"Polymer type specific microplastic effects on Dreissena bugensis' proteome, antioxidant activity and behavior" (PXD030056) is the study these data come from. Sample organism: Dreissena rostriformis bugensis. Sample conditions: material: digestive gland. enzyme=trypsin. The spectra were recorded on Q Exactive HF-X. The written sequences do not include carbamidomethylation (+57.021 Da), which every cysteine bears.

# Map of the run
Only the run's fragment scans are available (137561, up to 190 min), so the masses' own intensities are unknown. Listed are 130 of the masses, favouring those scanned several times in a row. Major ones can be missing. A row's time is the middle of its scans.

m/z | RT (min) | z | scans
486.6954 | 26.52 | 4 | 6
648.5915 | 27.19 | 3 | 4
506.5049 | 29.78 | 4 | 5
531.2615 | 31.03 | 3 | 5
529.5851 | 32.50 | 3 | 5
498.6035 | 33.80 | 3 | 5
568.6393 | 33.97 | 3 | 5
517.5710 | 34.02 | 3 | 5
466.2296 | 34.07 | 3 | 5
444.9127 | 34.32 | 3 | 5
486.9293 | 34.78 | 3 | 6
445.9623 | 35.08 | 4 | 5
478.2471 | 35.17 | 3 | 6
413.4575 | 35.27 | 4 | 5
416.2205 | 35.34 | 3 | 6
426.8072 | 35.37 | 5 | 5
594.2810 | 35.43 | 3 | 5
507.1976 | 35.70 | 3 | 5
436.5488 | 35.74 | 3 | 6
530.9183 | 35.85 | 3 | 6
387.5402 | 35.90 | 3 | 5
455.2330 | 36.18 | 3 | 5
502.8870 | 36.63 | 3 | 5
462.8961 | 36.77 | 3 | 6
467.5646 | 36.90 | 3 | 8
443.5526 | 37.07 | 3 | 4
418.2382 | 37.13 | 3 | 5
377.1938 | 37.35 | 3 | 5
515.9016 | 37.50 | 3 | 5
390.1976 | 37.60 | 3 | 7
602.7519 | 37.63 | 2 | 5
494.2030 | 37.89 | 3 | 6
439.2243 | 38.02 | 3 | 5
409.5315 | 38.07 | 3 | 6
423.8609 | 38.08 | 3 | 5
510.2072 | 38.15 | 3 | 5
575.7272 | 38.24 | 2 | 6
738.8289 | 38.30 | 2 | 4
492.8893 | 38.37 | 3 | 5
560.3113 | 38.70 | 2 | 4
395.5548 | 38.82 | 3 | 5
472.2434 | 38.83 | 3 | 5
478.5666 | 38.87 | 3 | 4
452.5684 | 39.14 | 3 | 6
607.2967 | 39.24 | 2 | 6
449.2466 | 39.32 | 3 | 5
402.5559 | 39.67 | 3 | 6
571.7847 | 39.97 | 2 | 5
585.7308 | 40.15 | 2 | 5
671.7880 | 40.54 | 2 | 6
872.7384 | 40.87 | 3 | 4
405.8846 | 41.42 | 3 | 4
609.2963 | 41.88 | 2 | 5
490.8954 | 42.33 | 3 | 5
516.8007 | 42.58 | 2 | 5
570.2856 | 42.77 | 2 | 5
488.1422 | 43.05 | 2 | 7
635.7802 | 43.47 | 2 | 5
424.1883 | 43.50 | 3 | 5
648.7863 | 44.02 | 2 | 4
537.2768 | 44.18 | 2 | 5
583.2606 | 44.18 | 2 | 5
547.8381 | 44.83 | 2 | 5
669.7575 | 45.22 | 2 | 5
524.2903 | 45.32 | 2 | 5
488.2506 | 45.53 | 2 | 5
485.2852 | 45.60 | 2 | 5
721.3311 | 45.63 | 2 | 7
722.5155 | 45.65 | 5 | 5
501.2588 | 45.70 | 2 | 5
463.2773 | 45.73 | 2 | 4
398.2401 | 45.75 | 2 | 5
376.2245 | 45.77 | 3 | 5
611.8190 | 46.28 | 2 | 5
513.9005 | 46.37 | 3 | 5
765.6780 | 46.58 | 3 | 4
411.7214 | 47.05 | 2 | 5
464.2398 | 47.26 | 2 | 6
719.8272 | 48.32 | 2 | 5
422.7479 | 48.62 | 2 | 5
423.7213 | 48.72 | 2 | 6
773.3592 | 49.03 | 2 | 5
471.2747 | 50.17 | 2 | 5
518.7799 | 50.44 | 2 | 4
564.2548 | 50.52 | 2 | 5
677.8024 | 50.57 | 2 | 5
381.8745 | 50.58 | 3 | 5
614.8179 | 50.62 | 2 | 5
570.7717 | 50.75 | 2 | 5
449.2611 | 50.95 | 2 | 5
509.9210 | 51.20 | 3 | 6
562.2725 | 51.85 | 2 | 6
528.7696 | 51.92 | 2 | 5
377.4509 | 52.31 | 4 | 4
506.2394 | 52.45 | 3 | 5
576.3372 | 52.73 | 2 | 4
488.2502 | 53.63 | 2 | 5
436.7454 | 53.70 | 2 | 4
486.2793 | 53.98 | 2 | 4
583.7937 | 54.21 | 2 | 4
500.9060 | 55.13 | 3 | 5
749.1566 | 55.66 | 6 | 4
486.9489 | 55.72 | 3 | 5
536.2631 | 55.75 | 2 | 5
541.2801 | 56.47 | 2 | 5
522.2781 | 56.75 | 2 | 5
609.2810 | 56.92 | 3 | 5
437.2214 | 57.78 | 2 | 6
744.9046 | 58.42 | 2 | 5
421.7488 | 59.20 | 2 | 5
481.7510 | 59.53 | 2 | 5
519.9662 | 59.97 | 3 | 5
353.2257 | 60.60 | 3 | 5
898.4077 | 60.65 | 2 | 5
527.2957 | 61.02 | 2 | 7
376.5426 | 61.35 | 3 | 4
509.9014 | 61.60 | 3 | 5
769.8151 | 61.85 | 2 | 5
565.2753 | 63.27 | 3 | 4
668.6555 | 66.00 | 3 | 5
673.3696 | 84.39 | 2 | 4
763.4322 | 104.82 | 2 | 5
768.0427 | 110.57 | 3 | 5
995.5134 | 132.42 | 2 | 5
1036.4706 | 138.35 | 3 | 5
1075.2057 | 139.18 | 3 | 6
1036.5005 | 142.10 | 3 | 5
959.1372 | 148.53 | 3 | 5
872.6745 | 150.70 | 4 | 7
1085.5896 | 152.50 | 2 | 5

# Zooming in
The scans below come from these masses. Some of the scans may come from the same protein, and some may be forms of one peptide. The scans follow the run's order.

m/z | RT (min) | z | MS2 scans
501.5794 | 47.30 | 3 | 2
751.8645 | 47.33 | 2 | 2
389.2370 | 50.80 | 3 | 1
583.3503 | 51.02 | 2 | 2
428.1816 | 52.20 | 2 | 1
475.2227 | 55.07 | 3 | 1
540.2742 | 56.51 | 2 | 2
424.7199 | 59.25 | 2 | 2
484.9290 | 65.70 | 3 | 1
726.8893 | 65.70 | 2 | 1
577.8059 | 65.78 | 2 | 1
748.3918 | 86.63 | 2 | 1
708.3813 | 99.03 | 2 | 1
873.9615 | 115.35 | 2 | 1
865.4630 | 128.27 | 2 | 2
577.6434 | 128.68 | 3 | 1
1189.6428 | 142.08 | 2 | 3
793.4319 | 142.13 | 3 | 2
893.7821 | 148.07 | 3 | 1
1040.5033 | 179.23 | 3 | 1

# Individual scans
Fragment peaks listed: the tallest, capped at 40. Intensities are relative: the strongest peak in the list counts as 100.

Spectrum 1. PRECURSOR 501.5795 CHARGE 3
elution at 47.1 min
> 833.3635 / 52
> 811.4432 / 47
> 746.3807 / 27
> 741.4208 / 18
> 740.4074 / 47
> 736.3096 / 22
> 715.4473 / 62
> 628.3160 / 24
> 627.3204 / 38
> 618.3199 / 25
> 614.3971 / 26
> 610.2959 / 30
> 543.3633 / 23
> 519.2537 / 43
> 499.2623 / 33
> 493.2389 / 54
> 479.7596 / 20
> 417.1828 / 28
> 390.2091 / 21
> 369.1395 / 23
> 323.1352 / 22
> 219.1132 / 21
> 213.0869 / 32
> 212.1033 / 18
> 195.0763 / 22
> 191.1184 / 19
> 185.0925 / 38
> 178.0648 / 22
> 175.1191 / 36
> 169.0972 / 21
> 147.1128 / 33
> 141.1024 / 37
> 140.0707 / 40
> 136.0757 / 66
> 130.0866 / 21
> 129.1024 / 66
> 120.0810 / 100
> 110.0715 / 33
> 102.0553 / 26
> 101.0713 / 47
Best hit: ETQDAFALQSHQK (high, 99%)
From: Uncharacterized protein (DPMN_062442, A0A9D4C8T1, Dreissena polymorpha)
Explained peaks:
ion	m/z
imm Q	101.0713
a1	102.0553
imm H	110.0715
imm F	120.0810
y1-H2O	129.1024
y1-NH3	130.0866
y1	147.1128
b2-H2O	213.0869
y8++	479.7596
y4	499.2623
y5-NH3	610.2959
y5	627.3204
y6	740.4074
y7	811.4432

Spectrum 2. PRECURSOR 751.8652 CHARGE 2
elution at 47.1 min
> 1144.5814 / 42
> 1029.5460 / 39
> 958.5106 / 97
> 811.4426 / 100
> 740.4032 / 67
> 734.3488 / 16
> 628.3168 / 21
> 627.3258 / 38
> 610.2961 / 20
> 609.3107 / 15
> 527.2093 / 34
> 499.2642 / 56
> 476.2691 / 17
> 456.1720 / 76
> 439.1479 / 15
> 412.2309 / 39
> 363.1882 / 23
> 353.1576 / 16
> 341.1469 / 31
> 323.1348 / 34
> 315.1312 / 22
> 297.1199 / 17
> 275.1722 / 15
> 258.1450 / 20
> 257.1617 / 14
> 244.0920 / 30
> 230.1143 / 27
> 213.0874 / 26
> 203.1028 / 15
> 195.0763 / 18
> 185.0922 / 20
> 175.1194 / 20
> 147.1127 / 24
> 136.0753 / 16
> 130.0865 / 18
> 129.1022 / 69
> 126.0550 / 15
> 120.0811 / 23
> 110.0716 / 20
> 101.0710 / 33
The same neutral mass as scan 1, in a different charge state and at about the same time. Recurring here: that scan's y1, y4, y5, y6 and y7.
Best hit: ETQDAFALQSHQK (high, 99%)
From: Uncharacterized protein (DPMN_062442, A0A9D4C8T1, Dreissena polymorpha)
Explained peaks:
ion	m/z
imm Q	101.0710
imm H	110.0716
imm F	120.0811
y1-H2O	129.1022
y1-NH3	130.0865
y1	147.1127
a2	203.1028
b2-H2O	213.0874
int(TQ)	230.1143
int(QD)	244.0920
y2-H2O	257.1617
y2-NH3	258.1450
y2	275.1722
int(QDA)	315.1312
b3-H2O	341.1469
int(QSH)	353.1576
y3	412.2309
b4-H2O	456.1720
y4	499.2642
b5-H2O	527.2093
y5-H2O	609.3107
y5-NH3	610.2961
y5	627.3258
y11-NH3++	628.3168
y6	740.4032
y7	811.4426
y8	958.5106
y9	1029.5460
y10	1144.5814

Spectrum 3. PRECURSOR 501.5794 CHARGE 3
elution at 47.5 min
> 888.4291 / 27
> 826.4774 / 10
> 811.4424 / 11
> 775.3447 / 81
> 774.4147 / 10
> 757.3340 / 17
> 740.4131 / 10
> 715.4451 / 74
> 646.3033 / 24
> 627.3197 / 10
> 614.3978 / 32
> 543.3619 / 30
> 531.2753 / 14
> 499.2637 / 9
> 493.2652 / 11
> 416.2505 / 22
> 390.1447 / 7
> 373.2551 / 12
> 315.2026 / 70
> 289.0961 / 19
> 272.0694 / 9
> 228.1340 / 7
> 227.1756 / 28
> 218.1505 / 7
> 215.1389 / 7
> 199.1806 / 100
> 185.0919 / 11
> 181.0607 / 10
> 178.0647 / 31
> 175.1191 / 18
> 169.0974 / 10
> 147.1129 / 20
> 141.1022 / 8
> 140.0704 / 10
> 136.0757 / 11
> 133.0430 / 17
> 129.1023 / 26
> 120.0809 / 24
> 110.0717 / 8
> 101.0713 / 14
Same precursor as scan 1 and at about the same time. Shared peaks include scan 1's y1, y4, y5, y6 and y7.
Best hit: ETQDAFALQSHQK (fairly high, 90%)
From: Uncharacterized protein (DPMN_062442, A0A9D4C8T1, Dreissena polymorpha)
Explained peaks:
ion	m/z
imm Q	101.0713
imm H	110.0717
imm F	120.0809
y1-H2O	129.1023
y1	147.1129
y4	499.2637
y5	627.3197
y6	740.4131
y7	811.4424
Probable second peptide in the scan: LLEDDTPAK, 2+, precursor 501.26. Ions: y2 218.1505, b2 227.1756, y3 315.2026, y4 416.2505, y5 531.2753, y6 646.3033, y7 775.3447, y8 888.4291

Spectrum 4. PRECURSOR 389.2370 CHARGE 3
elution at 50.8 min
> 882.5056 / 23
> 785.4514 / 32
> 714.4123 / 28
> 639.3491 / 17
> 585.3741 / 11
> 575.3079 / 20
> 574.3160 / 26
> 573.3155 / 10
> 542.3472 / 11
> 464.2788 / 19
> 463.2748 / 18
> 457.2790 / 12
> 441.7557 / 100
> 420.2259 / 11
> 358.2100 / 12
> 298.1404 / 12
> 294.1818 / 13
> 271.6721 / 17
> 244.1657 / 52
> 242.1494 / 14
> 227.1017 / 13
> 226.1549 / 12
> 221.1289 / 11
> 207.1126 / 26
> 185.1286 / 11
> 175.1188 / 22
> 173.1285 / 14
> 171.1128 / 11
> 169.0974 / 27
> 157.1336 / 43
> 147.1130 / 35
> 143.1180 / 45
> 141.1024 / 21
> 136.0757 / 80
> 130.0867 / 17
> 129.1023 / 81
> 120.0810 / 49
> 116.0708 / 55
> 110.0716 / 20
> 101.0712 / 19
Best hit: none found

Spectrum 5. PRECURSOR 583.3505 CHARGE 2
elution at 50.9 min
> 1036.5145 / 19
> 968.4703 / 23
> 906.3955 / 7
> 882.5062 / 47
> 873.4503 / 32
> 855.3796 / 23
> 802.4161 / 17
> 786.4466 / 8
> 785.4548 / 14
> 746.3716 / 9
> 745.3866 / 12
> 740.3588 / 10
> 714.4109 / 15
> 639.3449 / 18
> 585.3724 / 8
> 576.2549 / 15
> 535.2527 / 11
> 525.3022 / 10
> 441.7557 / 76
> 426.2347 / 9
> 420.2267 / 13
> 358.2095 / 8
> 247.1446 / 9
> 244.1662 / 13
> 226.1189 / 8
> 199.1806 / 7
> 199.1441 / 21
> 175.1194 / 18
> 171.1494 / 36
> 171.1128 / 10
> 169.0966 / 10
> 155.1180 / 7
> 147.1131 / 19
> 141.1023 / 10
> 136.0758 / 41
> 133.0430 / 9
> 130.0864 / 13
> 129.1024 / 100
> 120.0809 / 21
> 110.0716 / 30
Best hit: unidentified

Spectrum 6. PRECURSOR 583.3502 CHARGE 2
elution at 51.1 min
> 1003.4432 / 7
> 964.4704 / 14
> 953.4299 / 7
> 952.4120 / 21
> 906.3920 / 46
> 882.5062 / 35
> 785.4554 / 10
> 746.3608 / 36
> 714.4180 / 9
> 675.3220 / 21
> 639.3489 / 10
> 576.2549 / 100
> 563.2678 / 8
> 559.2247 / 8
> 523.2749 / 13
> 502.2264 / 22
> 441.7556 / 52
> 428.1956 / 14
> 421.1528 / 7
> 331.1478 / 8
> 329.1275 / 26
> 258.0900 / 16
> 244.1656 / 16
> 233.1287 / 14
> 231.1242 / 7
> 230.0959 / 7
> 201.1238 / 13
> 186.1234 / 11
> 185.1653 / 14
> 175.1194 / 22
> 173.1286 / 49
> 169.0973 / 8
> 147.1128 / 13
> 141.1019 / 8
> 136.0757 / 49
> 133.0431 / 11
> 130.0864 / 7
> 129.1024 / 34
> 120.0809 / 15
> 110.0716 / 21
Best hit: not identified

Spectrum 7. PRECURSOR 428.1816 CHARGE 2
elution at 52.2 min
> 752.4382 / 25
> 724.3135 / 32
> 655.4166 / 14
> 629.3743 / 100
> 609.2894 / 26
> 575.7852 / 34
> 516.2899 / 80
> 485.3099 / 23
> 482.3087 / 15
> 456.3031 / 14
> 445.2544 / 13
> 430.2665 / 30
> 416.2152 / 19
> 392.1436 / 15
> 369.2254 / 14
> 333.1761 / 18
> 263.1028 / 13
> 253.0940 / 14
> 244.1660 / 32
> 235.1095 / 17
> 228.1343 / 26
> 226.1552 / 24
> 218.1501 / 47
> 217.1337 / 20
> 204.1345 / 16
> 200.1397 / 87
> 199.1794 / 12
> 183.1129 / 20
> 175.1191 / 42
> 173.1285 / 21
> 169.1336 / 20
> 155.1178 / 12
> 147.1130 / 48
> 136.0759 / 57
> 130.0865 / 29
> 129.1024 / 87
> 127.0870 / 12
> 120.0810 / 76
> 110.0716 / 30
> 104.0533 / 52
Best hit: MDFEDAK (high, 99%)
From: Uncharacterized protein (DPMN_062442, A0A9D4C8T1, Dreissena polymorpha)
Explained peaks:
ion	m/z
imm M	104.0533
imm F	120.0810
y1-H2O	129.1024
y1-NH3	130.0865
y1	147.1130
y2-H2O	200.1397
y2	218.1501
y3	333.1761
int(DFE)	392.1436
y5	609.2894
y6	724.3135

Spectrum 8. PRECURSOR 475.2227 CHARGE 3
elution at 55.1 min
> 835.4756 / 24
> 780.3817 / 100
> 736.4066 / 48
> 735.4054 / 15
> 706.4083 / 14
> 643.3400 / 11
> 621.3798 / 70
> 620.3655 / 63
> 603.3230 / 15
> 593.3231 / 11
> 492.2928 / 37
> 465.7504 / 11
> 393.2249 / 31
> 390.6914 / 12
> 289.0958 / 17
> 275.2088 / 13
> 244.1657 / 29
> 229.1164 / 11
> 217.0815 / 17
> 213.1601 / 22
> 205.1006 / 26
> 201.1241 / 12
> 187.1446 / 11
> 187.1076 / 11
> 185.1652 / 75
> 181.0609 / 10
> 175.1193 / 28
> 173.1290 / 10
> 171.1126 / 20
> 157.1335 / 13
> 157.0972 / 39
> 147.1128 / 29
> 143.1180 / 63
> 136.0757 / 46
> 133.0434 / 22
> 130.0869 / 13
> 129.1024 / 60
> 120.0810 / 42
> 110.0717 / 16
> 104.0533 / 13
Best hit: DEM[+15.9949]GKGFGDLNPK (fairly high, 90%)
From: Uncharacterized protein (DPMN_062442, A0A9D4C8T1, Dreissena polymorpha)
Explained peaks:
ion	m/z
imm M	104.0533
imm F	120.0810
y1-H2O	129.1024
y1-NH3	130.0869
y1	147.1128
a2	217.0815
y2	244.1657
y6	643.3400

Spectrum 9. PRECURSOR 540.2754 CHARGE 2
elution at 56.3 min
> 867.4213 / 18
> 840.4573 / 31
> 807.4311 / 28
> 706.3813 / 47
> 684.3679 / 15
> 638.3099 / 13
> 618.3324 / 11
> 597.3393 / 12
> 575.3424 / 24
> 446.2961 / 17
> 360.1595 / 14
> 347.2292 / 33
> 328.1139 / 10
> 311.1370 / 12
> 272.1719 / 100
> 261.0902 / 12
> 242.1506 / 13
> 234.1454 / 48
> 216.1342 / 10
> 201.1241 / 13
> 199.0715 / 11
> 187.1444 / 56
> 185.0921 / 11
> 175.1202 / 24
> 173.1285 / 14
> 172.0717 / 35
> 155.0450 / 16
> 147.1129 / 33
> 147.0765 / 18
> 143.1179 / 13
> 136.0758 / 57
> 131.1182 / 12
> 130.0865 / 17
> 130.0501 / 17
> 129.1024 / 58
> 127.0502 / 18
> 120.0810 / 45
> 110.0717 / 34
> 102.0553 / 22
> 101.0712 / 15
Best hit: GNTTMEVLSK (high, 99%)
From: Uncharacterized protein (DPMN_062442, A0A9D4C8T1, Dreissena polymorpha)
Explained peaks:
ion	m/z
imm E	102.0553
y1-H2O	129.1024
y1-NH3	130.0865
y1	147.1129
b2-NH3	155.0450
b2	172.0717
y2-H2O	216.1342
y2	234.1454
y3	347.2292
int(MEV)	360.1595
y4	446.2961
y5	575.3424
y6	706.3813
y7	807.4311

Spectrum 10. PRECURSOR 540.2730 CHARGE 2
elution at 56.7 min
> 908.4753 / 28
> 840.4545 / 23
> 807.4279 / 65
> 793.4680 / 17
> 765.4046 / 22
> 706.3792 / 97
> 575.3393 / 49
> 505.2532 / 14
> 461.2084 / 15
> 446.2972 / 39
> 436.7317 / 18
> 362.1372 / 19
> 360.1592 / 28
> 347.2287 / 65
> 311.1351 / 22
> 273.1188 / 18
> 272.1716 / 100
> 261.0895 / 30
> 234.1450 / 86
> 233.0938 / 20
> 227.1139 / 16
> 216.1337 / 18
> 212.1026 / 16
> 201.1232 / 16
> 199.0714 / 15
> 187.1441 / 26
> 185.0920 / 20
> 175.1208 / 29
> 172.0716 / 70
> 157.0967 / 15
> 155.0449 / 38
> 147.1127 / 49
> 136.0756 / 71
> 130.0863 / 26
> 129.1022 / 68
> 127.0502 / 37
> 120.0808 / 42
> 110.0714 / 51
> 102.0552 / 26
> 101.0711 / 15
The same precursor as scan 9 and at about the same time. The peaks in common include scan 9's b2, y1, y2, y3, y4, y5, y6 and y7.
Best hit: GNTTMEVLSK (high, 99%)
From: Uncharacterized protein (DPMN_062442, A0A9D4C8T1, Dreissena polymorpha)
Explained peaks:
ion	m/z
imm E	102.0552
y1-H2O	129.1022
y1-NH3	130.0863
y1	147.1127
b2-NH3	155.0449
b2	172.0716
int(LS)	201.1232
y2-H2O	216.1337
int(TM)	233.0938
y2	234.1450
int(ME)	261.0895
b3	273.1188
y3	347.2287
int(MEV)	360.1592
int(TME)	362.1372
y4	446.2972
int(TMEV)	461.2084
y5	575.3393
y6	706.3792
y7	807.4279
y8	908.4753

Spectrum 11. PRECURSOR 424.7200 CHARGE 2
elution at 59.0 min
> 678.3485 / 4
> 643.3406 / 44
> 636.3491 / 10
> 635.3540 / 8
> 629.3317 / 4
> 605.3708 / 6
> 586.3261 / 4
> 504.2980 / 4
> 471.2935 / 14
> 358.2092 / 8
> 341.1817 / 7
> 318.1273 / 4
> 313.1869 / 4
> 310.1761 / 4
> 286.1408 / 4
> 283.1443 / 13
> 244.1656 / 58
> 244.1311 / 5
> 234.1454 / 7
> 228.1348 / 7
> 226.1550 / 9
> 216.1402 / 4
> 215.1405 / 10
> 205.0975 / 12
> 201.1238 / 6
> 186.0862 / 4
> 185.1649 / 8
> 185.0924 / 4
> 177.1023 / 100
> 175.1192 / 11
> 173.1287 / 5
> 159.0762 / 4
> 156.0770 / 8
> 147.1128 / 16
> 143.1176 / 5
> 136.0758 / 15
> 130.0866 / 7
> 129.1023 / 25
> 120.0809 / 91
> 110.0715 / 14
Best hit: GFGDLNPK at M+1 (high, 99%)
From: Uncharacterized protein (DPMN_062442, A0A9D4C8T1, Dreissena polymorpha)
Explained peaks:
ion	m/z
imm F	120.0809
y1-H2O	129.1023
y1-NH3	130.0866
y1	147.1128
a2	177.1023
b2	205.0975
y2-H2O	226.1550
int(LN)	228.1348
y2	244.1656
int(GDL)	286.1408
y3-NH3	341.1817
y3	358.2092
y4	471.2935
y5	586.3261
y6	643.3406

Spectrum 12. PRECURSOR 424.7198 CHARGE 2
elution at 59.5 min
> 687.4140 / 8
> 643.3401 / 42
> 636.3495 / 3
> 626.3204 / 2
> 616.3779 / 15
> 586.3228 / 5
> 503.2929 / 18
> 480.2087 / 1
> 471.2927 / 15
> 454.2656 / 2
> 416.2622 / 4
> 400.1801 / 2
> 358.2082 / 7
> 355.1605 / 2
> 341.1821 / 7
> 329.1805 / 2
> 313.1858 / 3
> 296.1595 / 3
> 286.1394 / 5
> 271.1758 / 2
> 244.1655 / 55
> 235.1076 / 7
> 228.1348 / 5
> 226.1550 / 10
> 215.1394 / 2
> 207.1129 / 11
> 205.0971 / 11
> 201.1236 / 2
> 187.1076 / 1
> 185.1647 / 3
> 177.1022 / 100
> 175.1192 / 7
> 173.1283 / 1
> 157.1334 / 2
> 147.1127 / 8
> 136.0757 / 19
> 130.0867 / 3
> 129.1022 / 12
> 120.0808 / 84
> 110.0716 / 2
Best hit: GFGDLNPK at M+1 (high, 99%)
From: Uncharacterized protein (DPMN_062442, A0A9D4C8T1, Dreissena polymorpha)
Explained peaks:
ion	m/z
imm F	120.0808
y1-H2O	129.1022
y1-NH3	130.0867
y1	147.1127
a2	177.1022
b2	205.0971
y2-H2O	226.1550
int(LN)	228.1348
y2	244.1655
int(GDL)	286.1394
y3-NH3	341.1821
y3	358.2082
int(GDLN)	400.1801
y4-NH3	454.2656
y4	471.2927
y5	586.3228
y6-NH3	626.3204
y6	643.3401

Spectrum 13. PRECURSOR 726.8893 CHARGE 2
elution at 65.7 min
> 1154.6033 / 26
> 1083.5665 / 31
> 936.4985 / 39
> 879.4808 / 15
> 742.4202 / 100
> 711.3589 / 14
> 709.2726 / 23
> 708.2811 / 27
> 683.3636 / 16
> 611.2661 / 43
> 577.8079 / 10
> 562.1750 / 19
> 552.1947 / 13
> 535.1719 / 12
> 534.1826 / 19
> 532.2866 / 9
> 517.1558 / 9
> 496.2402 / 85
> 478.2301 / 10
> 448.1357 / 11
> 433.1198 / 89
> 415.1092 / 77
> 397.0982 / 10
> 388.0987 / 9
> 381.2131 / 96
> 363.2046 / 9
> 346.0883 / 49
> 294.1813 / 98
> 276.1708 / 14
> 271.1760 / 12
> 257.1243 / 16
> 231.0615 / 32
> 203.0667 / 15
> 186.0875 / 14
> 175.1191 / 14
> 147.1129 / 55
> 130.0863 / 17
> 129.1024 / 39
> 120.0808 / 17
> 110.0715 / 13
Best hit: GGAIAFGHPLGATGAR (high, 99%)
From: Uncharacterized protein (DPMN_062442, A0A9D4C8T1, Dreissena polymorpha)
Explained peaks:
ion	m/z
imm H	110.0715
imm F	120.0808
y1	175.1191
b3	186.0875
y8-NH3++	363.2046
y6	532.2866
y12++	577.8079
a8	683.3636
b8	711.3589
y8	742.4202
y9	879.4808
y10	936.4985
y11	1083.5665
y12	1154.6033

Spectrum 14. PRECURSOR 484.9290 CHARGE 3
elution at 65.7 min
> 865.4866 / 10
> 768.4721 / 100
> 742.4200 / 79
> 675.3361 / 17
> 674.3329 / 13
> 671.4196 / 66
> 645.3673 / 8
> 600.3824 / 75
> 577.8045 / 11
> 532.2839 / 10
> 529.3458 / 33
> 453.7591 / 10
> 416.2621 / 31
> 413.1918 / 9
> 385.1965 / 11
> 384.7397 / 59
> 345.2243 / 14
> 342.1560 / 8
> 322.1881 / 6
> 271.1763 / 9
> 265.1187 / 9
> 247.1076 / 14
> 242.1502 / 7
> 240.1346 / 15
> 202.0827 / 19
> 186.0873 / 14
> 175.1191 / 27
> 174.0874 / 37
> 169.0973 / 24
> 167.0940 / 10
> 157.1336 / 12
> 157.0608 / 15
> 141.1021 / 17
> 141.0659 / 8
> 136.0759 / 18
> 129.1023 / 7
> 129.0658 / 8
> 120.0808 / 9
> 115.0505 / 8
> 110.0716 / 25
The same neutral mass as scan 13, in a different charge state and at about the same time. The peaks in common include scan 13's b3, y1, y6, y8 and y12++.
Best hit: GGAIAFGHPLGATGAR (fairly high, 90%)
From: Uncharacterized protein (DPMN_062442, A0A9D4C8T1, Dreissena polymorpha)
Explained peaks:
ion	m/z
imm H	110.0716
b2	115.0505
imm F	120.0808
y1	175.1191
b3	186.0873
int(GAI)	242.1502
int(FGH)	342.1560
int(AFGH)	413.1918
y6	532.2839
y12++	577.8045
y7	645.3673
y8	742.4200
Probable second peptide in the scan: NSPAALAGLR, 2+, precursor 485.28. Ions: b2 202.0827, y3 345.2243, y4 416.2621, y5 529.3458, y6 600.3824, y7 671.4196, y8 768.4721

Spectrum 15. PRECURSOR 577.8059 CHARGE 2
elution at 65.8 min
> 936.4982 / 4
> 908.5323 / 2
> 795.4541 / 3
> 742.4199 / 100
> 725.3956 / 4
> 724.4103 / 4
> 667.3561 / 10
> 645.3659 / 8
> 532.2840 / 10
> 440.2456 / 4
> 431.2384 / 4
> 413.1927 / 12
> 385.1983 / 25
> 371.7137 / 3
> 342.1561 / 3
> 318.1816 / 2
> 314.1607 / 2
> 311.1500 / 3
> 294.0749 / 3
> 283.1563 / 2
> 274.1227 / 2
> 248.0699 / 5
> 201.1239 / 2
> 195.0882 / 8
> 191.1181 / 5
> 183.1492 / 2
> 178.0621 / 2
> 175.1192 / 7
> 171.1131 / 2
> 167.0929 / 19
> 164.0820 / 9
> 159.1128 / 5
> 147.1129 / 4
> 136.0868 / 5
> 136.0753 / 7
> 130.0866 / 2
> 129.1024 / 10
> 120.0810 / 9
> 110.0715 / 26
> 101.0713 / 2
Relative to scan 13, the neutral mass is about 298.17 Da lighter. Shared peaks include scan 13's y1, y6, y8 and y10. Moved by the same mass: scan 13's b8 to 413.1927 (b4 here).
Best hit: AFGHPLGATGAR (high, 99%)
From: Uncharacterized protein (DPMN_062442, A0A9D4C8T1, Dreissena polymorpha)
Explained peaks:
ion	m/z
imm H	110.0715
imm F	120.0810
int(GH-CO)	167.0929
int(LG)	171.1131
y1	175.1192
a2	191.1181
int(GH)	195.0882
int(FGH)	342.1561
y8++	371.7137
a4	385.1983
b4	413.1927
y9-H2O++	431.2384
y9++	440.2456
y6	532.2840
y7	645.3659
y8-H2O	724.4103
y8-NH3	725.3956
y8	742.4199
y10	936.4982

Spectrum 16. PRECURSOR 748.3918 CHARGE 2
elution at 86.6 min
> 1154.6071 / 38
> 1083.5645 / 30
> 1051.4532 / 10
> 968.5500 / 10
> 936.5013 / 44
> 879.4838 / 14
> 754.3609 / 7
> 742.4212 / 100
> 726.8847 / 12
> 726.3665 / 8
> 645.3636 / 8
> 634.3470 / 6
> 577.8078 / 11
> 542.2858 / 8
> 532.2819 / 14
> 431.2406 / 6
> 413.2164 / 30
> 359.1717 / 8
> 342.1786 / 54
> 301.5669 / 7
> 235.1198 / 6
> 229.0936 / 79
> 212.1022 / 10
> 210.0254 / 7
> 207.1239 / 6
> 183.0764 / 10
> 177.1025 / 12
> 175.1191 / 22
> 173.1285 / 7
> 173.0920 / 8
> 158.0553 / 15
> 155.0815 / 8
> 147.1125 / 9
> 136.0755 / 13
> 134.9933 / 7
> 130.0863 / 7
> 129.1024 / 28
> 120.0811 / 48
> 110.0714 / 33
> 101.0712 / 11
Compared with scan 14, the neutral mass is about 43.00 Da heavier. The peaks in common include that scan's y1, y6, y7, y8 and y12++. Shifted by that mass: that scan's b2 to 158.0553, b3 to 229.0936.
Best hit: [+43.0058]-GGAIAFGHPLGATGAR (fairly high, 85%); or another sequence or form (very low, 15%)
From: Uncharacterized protein (DPMN_062442, A0A9D4C8T1, Dreissena polymorpha)
Explained peaks:
ion	m/z
imm H	110.0714
imm F	120.0811
int(AT-H2O)	155.0815
b2	158.0553
int(AT)	173.0920
y1	175.1191
int(HP-CO)	207.1239
b3	229.0936
int(HP)	235.1198
b4	342.1786
b5	413.2164
y9-H2O++	431.2406
y6	532.2819
y11++	542.2858
y12++	577.8078
y13++	634.3470
y7	645.3636
a8	726.3665
y8	742.4212
b8	754.3609
y9	879.4838
y10	936.5013
y11	1083.5645
y12	1154.6071

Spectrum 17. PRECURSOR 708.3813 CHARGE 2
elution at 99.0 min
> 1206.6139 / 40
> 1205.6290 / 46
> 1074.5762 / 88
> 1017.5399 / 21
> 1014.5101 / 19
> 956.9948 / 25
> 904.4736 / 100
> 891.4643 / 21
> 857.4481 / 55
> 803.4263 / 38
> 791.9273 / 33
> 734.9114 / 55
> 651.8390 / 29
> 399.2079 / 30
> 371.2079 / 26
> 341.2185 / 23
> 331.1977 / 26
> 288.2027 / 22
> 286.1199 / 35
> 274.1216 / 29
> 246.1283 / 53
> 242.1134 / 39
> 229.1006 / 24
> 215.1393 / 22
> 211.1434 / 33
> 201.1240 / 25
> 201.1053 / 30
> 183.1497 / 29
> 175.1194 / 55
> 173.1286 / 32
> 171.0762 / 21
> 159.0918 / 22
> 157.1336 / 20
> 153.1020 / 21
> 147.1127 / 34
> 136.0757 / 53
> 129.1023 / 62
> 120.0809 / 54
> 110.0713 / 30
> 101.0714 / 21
Best hit: IPMGITSEIVAER (high, 99%)
From: Uncharacterized protein (DPMN_062442, A0A9D4C8T1, Dreissena polymorpha)
Explained peaks:
ion	m/z
y1	175.1194
a2	183.1497
b2	211.1434
int(PMG)	286.1199
b4	399.2079
y12++	651.8390
y7	803.4263
y8	904.4736
y9	1017.5399
y10	1074.5762
y11	1205.6290

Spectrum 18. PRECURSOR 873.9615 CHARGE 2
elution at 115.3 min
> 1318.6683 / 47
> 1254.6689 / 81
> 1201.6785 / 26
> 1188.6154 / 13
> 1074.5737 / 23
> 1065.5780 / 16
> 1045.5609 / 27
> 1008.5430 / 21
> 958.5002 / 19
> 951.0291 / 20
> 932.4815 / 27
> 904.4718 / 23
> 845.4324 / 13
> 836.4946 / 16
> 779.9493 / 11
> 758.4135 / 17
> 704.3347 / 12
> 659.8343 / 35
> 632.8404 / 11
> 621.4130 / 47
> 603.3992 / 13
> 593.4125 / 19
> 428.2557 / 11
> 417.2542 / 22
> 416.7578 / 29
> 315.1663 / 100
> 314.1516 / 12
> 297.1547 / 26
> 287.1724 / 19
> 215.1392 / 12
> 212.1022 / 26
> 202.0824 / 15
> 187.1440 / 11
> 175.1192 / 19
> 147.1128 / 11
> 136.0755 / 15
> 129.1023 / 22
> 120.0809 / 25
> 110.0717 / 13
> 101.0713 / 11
Best hit: NSLIPM[+15.9949]GITSEIVAER at M+1 (medium, 80%); or NSLIP[+15.9949]MGITSEIVAER at M+1 (very low, 5%); or another sequence or form (very low, 15%)
Same sequence; the site is what is uncertain.
From: Uncharacterized protein (DPMN_062442, A0A9D4C8T1, Dreissena polymorpha)
Explained peaks (best match):
ion	m/z
y1	175.1192
b2	202.0824
a3	287.1724
b3-H2O	297.1547
b3	315.1663
b4	428.2557
y12++	659.8343
y8	904.4718
y10	1074.5737
y12-CH4SO	1254.6689
y12	1318.6683

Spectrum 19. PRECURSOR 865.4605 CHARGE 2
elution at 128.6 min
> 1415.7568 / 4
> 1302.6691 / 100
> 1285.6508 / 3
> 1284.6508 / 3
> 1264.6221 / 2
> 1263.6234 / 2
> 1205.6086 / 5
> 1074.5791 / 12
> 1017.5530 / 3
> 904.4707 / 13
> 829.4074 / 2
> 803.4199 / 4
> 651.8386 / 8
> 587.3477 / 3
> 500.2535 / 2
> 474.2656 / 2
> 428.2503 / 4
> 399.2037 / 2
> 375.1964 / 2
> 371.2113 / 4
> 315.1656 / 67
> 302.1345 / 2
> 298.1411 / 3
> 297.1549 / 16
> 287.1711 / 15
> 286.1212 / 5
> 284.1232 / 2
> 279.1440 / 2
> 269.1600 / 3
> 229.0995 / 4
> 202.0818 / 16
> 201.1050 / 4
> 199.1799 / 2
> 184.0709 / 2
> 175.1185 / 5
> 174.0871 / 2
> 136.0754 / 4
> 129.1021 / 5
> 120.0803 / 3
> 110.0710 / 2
Compared with scan 17, this peptide measures about 314.16 Da heavier. The peaks in common include scan 17's y1, y7, y8, y9, y10, y11 and y12++.
Best hit: NSLIPMGITSEIVAER (high, 99%)
From: Uncharacterized protein (DPMN_062442, A0A9D4C8T1, Dreissena polymorpha)
Explained peaks:
ion	m/z
a2	174.0871
y1	175.1185
b2-H2O	184.0709
int(PM-CO)	201.1050
b2	202.0818
int(PM)	229.0995
int(PMG)	286.1212
a3	287.1711
b3-H2O	297.1549
b3-NH3	298.1411
b3	315.1656
y3	375.1964
int(IPMG)	399.2037
b4	428.2503
y4	474.2656
int(PMGIT)	500.2535
y5	587.3477
y12++	651.8386
y7	803.4199
y8	904.4707
y9	1017.5530
y10	1074.5791
y11	1205.6086
y12-H2O	1284.6508
y12-NH3	1285.6508
y12	1302.6691
y13	1415.7568

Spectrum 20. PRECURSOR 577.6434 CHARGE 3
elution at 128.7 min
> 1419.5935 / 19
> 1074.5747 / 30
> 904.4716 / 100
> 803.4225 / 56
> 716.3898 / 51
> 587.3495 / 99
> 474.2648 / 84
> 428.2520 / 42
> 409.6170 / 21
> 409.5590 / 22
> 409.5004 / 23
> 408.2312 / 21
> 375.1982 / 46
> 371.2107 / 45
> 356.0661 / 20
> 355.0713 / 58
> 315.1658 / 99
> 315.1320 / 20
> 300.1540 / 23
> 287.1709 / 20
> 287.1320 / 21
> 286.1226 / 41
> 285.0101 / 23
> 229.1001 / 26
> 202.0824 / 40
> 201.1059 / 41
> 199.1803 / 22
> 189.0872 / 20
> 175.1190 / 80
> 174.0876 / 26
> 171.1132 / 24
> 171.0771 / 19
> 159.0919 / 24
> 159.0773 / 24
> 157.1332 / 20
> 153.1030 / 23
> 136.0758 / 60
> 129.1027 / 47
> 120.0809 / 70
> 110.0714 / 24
Best hit: NSLIPMGITSEIVAER at M+1 (high, 99%)
From: Uncharacterized protein (DPMN_062442, A0A9D4C8T1, Dreissena polymorpha)
Explained peaks:
ion	m/z
int(TS-H2O)	171.0771
int(GI)	171.1132
a2	174.0876
y1	175.1190
int(TS)	189.0872
int(PM-CO)	201.1059
b2	202.0824
int(PM)	229.1001
int(PMG)	286.1226
y2-NH3	287.1320
a3	287.1709
int(VAE)	300.1540
b3	315.1658
y3	375.1982
b4	428.2520
y4	474.2648
y5	587.3495
y6	716.3898
y7	803.4225
y8	904.4716
y10	1074.5747

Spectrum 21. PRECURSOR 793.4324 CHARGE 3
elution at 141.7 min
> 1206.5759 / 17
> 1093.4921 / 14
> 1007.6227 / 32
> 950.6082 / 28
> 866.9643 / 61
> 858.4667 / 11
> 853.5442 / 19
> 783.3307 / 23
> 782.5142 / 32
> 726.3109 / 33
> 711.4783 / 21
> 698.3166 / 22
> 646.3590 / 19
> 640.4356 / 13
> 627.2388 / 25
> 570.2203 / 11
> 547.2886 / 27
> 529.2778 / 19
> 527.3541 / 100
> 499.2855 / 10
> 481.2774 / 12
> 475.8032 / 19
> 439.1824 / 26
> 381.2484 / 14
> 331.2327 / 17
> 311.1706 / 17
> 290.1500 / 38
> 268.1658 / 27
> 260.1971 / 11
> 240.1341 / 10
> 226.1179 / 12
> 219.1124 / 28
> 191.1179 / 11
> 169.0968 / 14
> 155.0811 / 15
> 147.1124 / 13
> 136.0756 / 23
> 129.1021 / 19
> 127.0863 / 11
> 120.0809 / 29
Best hit: AFAVTGVPPDEMGVGPAAAIPVALK (high, 99%)
From: Uncharacterized protein (DPMN_062442, A0A9D4C8T1, Dreissena polymorpha)
Explained peaks:
ion	m/z
imm F	120.0809
int(GP-CO)	127.0863
y1-H2O	129.1021
y1	147.1124
int(GP)	155.0811
int(PA)	169.0968
a2	191.1179
b2	219.1124
int(GPA)	226.1179
int(PAA)	240.1341
y2	260.1971
int(PVA)	268.1658
b3	290.1500
int(GVGP)	311.1706
y3	331.2327
int(AIPV)	381.2484
int(PPDE)	439.1824
y10++	475.8032
y5	527.3541
b6-H2O	529.2778
b6	547.2886
int(PPDEM)	570.2203
int(PPDEMG)	627.2388
y6	640.4356
b7	646.3590
y7	711.4783
y8	782.5142
y9	853.5442
y18-NH3++	858.4667
y18++	866.9643
y10	950.6082
y11	1007.6227

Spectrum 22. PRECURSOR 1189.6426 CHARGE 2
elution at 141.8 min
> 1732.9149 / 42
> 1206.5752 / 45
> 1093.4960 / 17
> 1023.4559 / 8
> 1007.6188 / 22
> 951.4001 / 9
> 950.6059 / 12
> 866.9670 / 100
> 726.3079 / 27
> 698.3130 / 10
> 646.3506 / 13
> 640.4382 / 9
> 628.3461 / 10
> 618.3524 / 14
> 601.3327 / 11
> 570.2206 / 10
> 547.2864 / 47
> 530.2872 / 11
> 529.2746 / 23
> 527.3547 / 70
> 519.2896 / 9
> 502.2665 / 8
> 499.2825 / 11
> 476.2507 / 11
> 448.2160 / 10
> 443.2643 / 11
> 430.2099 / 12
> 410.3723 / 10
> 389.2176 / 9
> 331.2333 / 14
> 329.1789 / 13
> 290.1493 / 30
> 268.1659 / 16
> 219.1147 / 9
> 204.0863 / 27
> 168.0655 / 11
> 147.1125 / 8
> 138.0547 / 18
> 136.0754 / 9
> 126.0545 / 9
Same neutral mass as scan 21, at another charge and at about the same time. Shared peaks include that scan's b7, y1, y3, y5, y6, y10, y11 and y18++.
Best hit: AFAVTGVPPDEMGVGPAAAIPVALK (fairly high, 90%)
From: Uncharacterized protein (DPMN_062442, A0A9D4C8T1, Dreissena polymorpha)
Explained peaks:
ion	m/z
y1	147.1125
b2	219.1147
int(PVA)	268.1659
b3	290.1493
int(AVTG)	329.1789
y3	331.2333
b4	389.2176
a6	519.2896
y5	527.3547
b6-H2O	529.2746
b6	547.2864
int(PPDEM)	570.2206
b7-H2O	628.3461
y6	640.4382
b7	646.3506
y18++	866.9670
y10	950.6059
y11	1007.6188
y18	1732.9149

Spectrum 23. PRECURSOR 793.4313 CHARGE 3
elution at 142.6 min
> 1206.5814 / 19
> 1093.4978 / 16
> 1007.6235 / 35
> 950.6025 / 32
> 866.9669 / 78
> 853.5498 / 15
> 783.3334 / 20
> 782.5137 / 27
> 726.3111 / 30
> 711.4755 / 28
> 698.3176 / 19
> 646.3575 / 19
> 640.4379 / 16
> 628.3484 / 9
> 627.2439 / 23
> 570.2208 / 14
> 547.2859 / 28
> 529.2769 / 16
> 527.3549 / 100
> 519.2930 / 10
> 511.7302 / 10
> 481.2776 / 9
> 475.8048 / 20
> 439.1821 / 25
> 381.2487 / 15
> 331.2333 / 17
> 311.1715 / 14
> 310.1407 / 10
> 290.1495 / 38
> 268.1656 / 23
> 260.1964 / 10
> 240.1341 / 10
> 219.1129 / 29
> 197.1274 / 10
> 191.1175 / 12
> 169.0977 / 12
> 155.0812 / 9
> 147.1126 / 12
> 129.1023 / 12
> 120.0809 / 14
The same neutral mass as scan 22, in a different charge state. Shared peaks include scan 22's b7, y1, y3, y5, y6, y10, y11 and y18++.
Best hit: AFAVTGVPPDEMGVGPAAAIPVALK (high, 99%)
From: Uncharacterized protein (DPMN_062442, A0A9D4C8T1, Dreissena polymorpha)
Explained peaks:
ion	m/z
imm F	120.0809
y1-H2O	129.1023
y1	147.1126
int(GP)	155.0812
int(PA)	169.0977
a2	191.1175
int(VP)	197.1274
b2	219.1129
int(PAA)	240.1341
y2	260.1964
int(PVA)	268.1656
b3	290.1495
int(PPD)	310.1407
int(GVGP)	311.1715
y3	331.2333
int(AIPV)	381.2487
int(PPDE)	439.1821
y10++	475.8048
a6	519.2930
y5	527.3549
b6-H2O	529.2769
b6	547.2859
int(PPDEM)	570.2208
int(PPDEMG)	627.2439
b7-H2O	628.3484
y6	640.4379
b7	646.3575
y7	711.4755
y8	782.5137
y9	853.5498
y18++	866.9669
y10	950.6025
y11	1007.6235

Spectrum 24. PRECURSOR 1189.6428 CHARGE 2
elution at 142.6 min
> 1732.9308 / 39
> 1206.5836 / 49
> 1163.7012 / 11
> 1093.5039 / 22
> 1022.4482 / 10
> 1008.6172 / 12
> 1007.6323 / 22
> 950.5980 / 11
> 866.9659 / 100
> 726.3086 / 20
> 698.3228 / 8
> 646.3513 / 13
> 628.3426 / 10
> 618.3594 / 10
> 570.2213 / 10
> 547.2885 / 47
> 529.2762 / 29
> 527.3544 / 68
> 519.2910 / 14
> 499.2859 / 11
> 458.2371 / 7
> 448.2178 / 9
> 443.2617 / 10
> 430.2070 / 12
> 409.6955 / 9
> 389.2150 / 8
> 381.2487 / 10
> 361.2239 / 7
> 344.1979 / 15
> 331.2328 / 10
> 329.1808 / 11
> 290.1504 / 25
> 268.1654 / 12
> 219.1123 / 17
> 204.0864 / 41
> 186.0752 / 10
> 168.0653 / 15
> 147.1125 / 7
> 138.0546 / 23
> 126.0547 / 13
The same precursor as scan 22. Recurring here: scan 22's b7, y1, y3, y5, y10, y11, y18 and y18++.
Best hit: AFAVTGVPPDEMGVGPAAAIPVALK (fairly high, 90%)
From: Uncharacterized protein (DPMN_062442, A0A9D4C8T1, Dreissena polymorpha)
Explained peaks:
ion	m/z
y1	147.1125
b2	219.1123
int(PVA)	268.1654
b3	290.1504
int(AVTG)	329.1808
y3	331.2328
a4	361.2239
int(AIPV)	381.2487
b4	389.2150
a6	519.2910
y5	527.3544
b6-H2O	529.2762
b6	547.2885
int(PPDEM)	570.2213
a7	618.3594
b7-H2O	628.3426
b7	646.3513
y18++	866.9659
y10	950.5980
y11	1007.6323
y13	1163.7012
y18	1732.9308

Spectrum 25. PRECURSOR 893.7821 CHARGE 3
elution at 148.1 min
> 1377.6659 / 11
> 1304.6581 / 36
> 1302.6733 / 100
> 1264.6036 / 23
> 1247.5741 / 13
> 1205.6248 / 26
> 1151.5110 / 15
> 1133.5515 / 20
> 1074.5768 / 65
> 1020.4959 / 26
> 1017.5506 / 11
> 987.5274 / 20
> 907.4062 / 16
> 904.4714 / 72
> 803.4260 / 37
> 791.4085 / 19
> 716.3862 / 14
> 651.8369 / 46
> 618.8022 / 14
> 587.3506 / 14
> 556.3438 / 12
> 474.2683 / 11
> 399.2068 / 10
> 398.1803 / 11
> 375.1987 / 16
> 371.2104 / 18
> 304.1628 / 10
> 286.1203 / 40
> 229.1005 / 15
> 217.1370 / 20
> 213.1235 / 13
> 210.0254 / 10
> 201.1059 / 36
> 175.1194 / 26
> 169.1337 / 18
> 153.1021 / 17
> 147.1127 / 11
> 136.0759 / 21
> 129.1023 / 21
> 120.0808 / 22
Best hit: none found

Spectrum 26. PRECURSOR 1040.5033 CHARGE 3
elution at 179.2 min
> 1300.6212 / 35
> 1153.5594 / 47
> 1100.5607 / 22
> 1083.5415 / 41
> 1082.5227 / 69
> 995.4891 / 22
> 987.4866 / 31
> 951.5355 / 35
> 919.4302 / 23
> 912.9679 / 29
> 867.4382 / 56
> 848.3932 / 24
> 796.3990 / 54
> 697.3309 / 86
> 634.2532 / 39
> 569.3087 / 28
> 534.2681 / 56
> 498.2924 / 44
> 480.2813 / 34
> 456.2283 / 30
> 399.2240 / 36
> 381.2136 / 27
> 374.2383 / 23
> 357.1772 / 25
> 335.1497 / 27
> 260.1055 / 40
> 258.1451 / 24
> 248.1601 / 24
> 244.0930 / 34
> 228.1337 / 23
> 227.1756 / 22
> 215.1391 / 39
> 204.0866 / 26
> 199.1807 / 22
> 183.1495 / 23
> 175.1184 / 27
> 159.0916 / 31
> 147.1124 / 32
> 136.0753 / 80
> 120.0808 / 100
Best hit: M[+15.9949]AGLTIADVDIFEINEAFASQAVYCVQK (fairly high, 90%)
From: Uncharacterized protein (DPMN_062442, A0A9D4C8T1, Dreissena polymorpha)
Explained peaks:
ion	m/z
imm F	120.0808
imm Y	136.0753
y1	147.1124
int(LT)	215.1391
int(IN)	228.1337
int(NE)	244.0930
y2-NH3	258.1451
int(CV)	260.1055
int(EIN)	357.1772
y3	374.2383
int(IADV)	399.2240
y4	534.2681
y5	697.3309
y6	796.3990
y7	867.4382
y8	995.4891
y9	1082.5227
y10	1153.5594
y11	1300.6212

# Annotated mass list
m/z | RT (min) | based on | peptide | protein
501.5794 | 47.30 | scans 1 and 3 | ETQDAFALQSHQK | Uncharacterized protein (A0A9D4C8T1)
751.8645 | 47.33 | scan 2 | ETQDAFALQSHQK | Uncharacterized protein (A0A9D4C8T1)
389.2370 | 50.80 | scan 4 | unlabelled | -
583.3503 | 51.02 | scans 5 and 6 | unlabelled | -
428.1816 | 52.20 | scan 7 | MDFEDAK | Uncharacterized protein (A0A9D4C8T1)
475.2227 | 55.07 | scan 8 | DEM[+15.9949]GKGFGDLNPK | Uncharacterized protein (A0A9D4C8T1)
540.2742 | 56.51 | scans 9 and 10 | GNTTMEVLSK | Uncharacterized protein (A0A9D4C8T1)
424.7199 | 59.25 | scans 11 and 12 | GFGDLNPK at M+1 | Uncharacterized protein (A0A9D4C8T1)
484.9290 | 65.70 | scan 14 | GGAIAFGHPLGATGAR | Uncharacterized protein (A0A9D4C8T1)
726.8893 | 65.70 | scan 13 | GGAIAFGHPLGATGAR | Uncharacterized protein (A0A9D4C8T1)
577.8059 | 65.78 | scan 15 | AFGHPLGATGAR | Uncharacterized protein (A0A9D4C8T1)
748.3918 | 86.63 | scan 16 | [+43.0058]-GGAIAFGHPLGATGAR | Uncharacterized protein (A0A9D4C8T1)
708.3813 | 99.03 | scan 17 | IPMGITSEIVAER | Uncharacterized protein (A0A9D4C8T1)
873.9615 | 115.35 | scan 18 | NSLIPM[+15.9949]GITSEIVAER at M+1 (site uncertain) | Uncharacterized protein (A0A9D4C8T1)
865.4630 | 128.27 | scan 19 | NSLIPMGITSEIVAER | Uncharacterized protein (A0A9D4C8T1)
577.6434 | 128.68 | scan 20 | NSLIPMGITSEIVAER at M+1 | Uncharacterized protein (A0A9D4C8T1)
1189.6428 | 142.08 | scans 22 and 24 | AFAVTGVPPDEMGVGPAAAIPVALK | Uncharacterized protein (A0A9D4C8T1)
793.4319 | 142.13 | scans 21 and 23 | AFAVTGVPPDEMGVGPAAAIPVALK | Uncharacterized protein (A0A9D4C8T1)
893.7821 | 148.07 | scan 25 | unlabelled | -
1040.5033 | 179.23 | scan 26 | M[+15.9949]AGLTIADVDIFEINEAFASQAVYCVQK | Uncharacterized protein (A0A9D4C8T1)

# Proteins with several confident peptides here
- Scans 1, 2, 3, 7, 8, 9, 10, 11, 12, 13, 14, 15, 16, 17, 18, 19, 20, 21, 22, 23, 24 and 26: 11 peptides of Uncharacterized protein (DPMN_062442, A0A9D4C8T1, Dreissena polymorpha). These scans cover residues 156-168, 170-192, 198-210, 251-260, 307-359 and 371-386 of its 424 residues.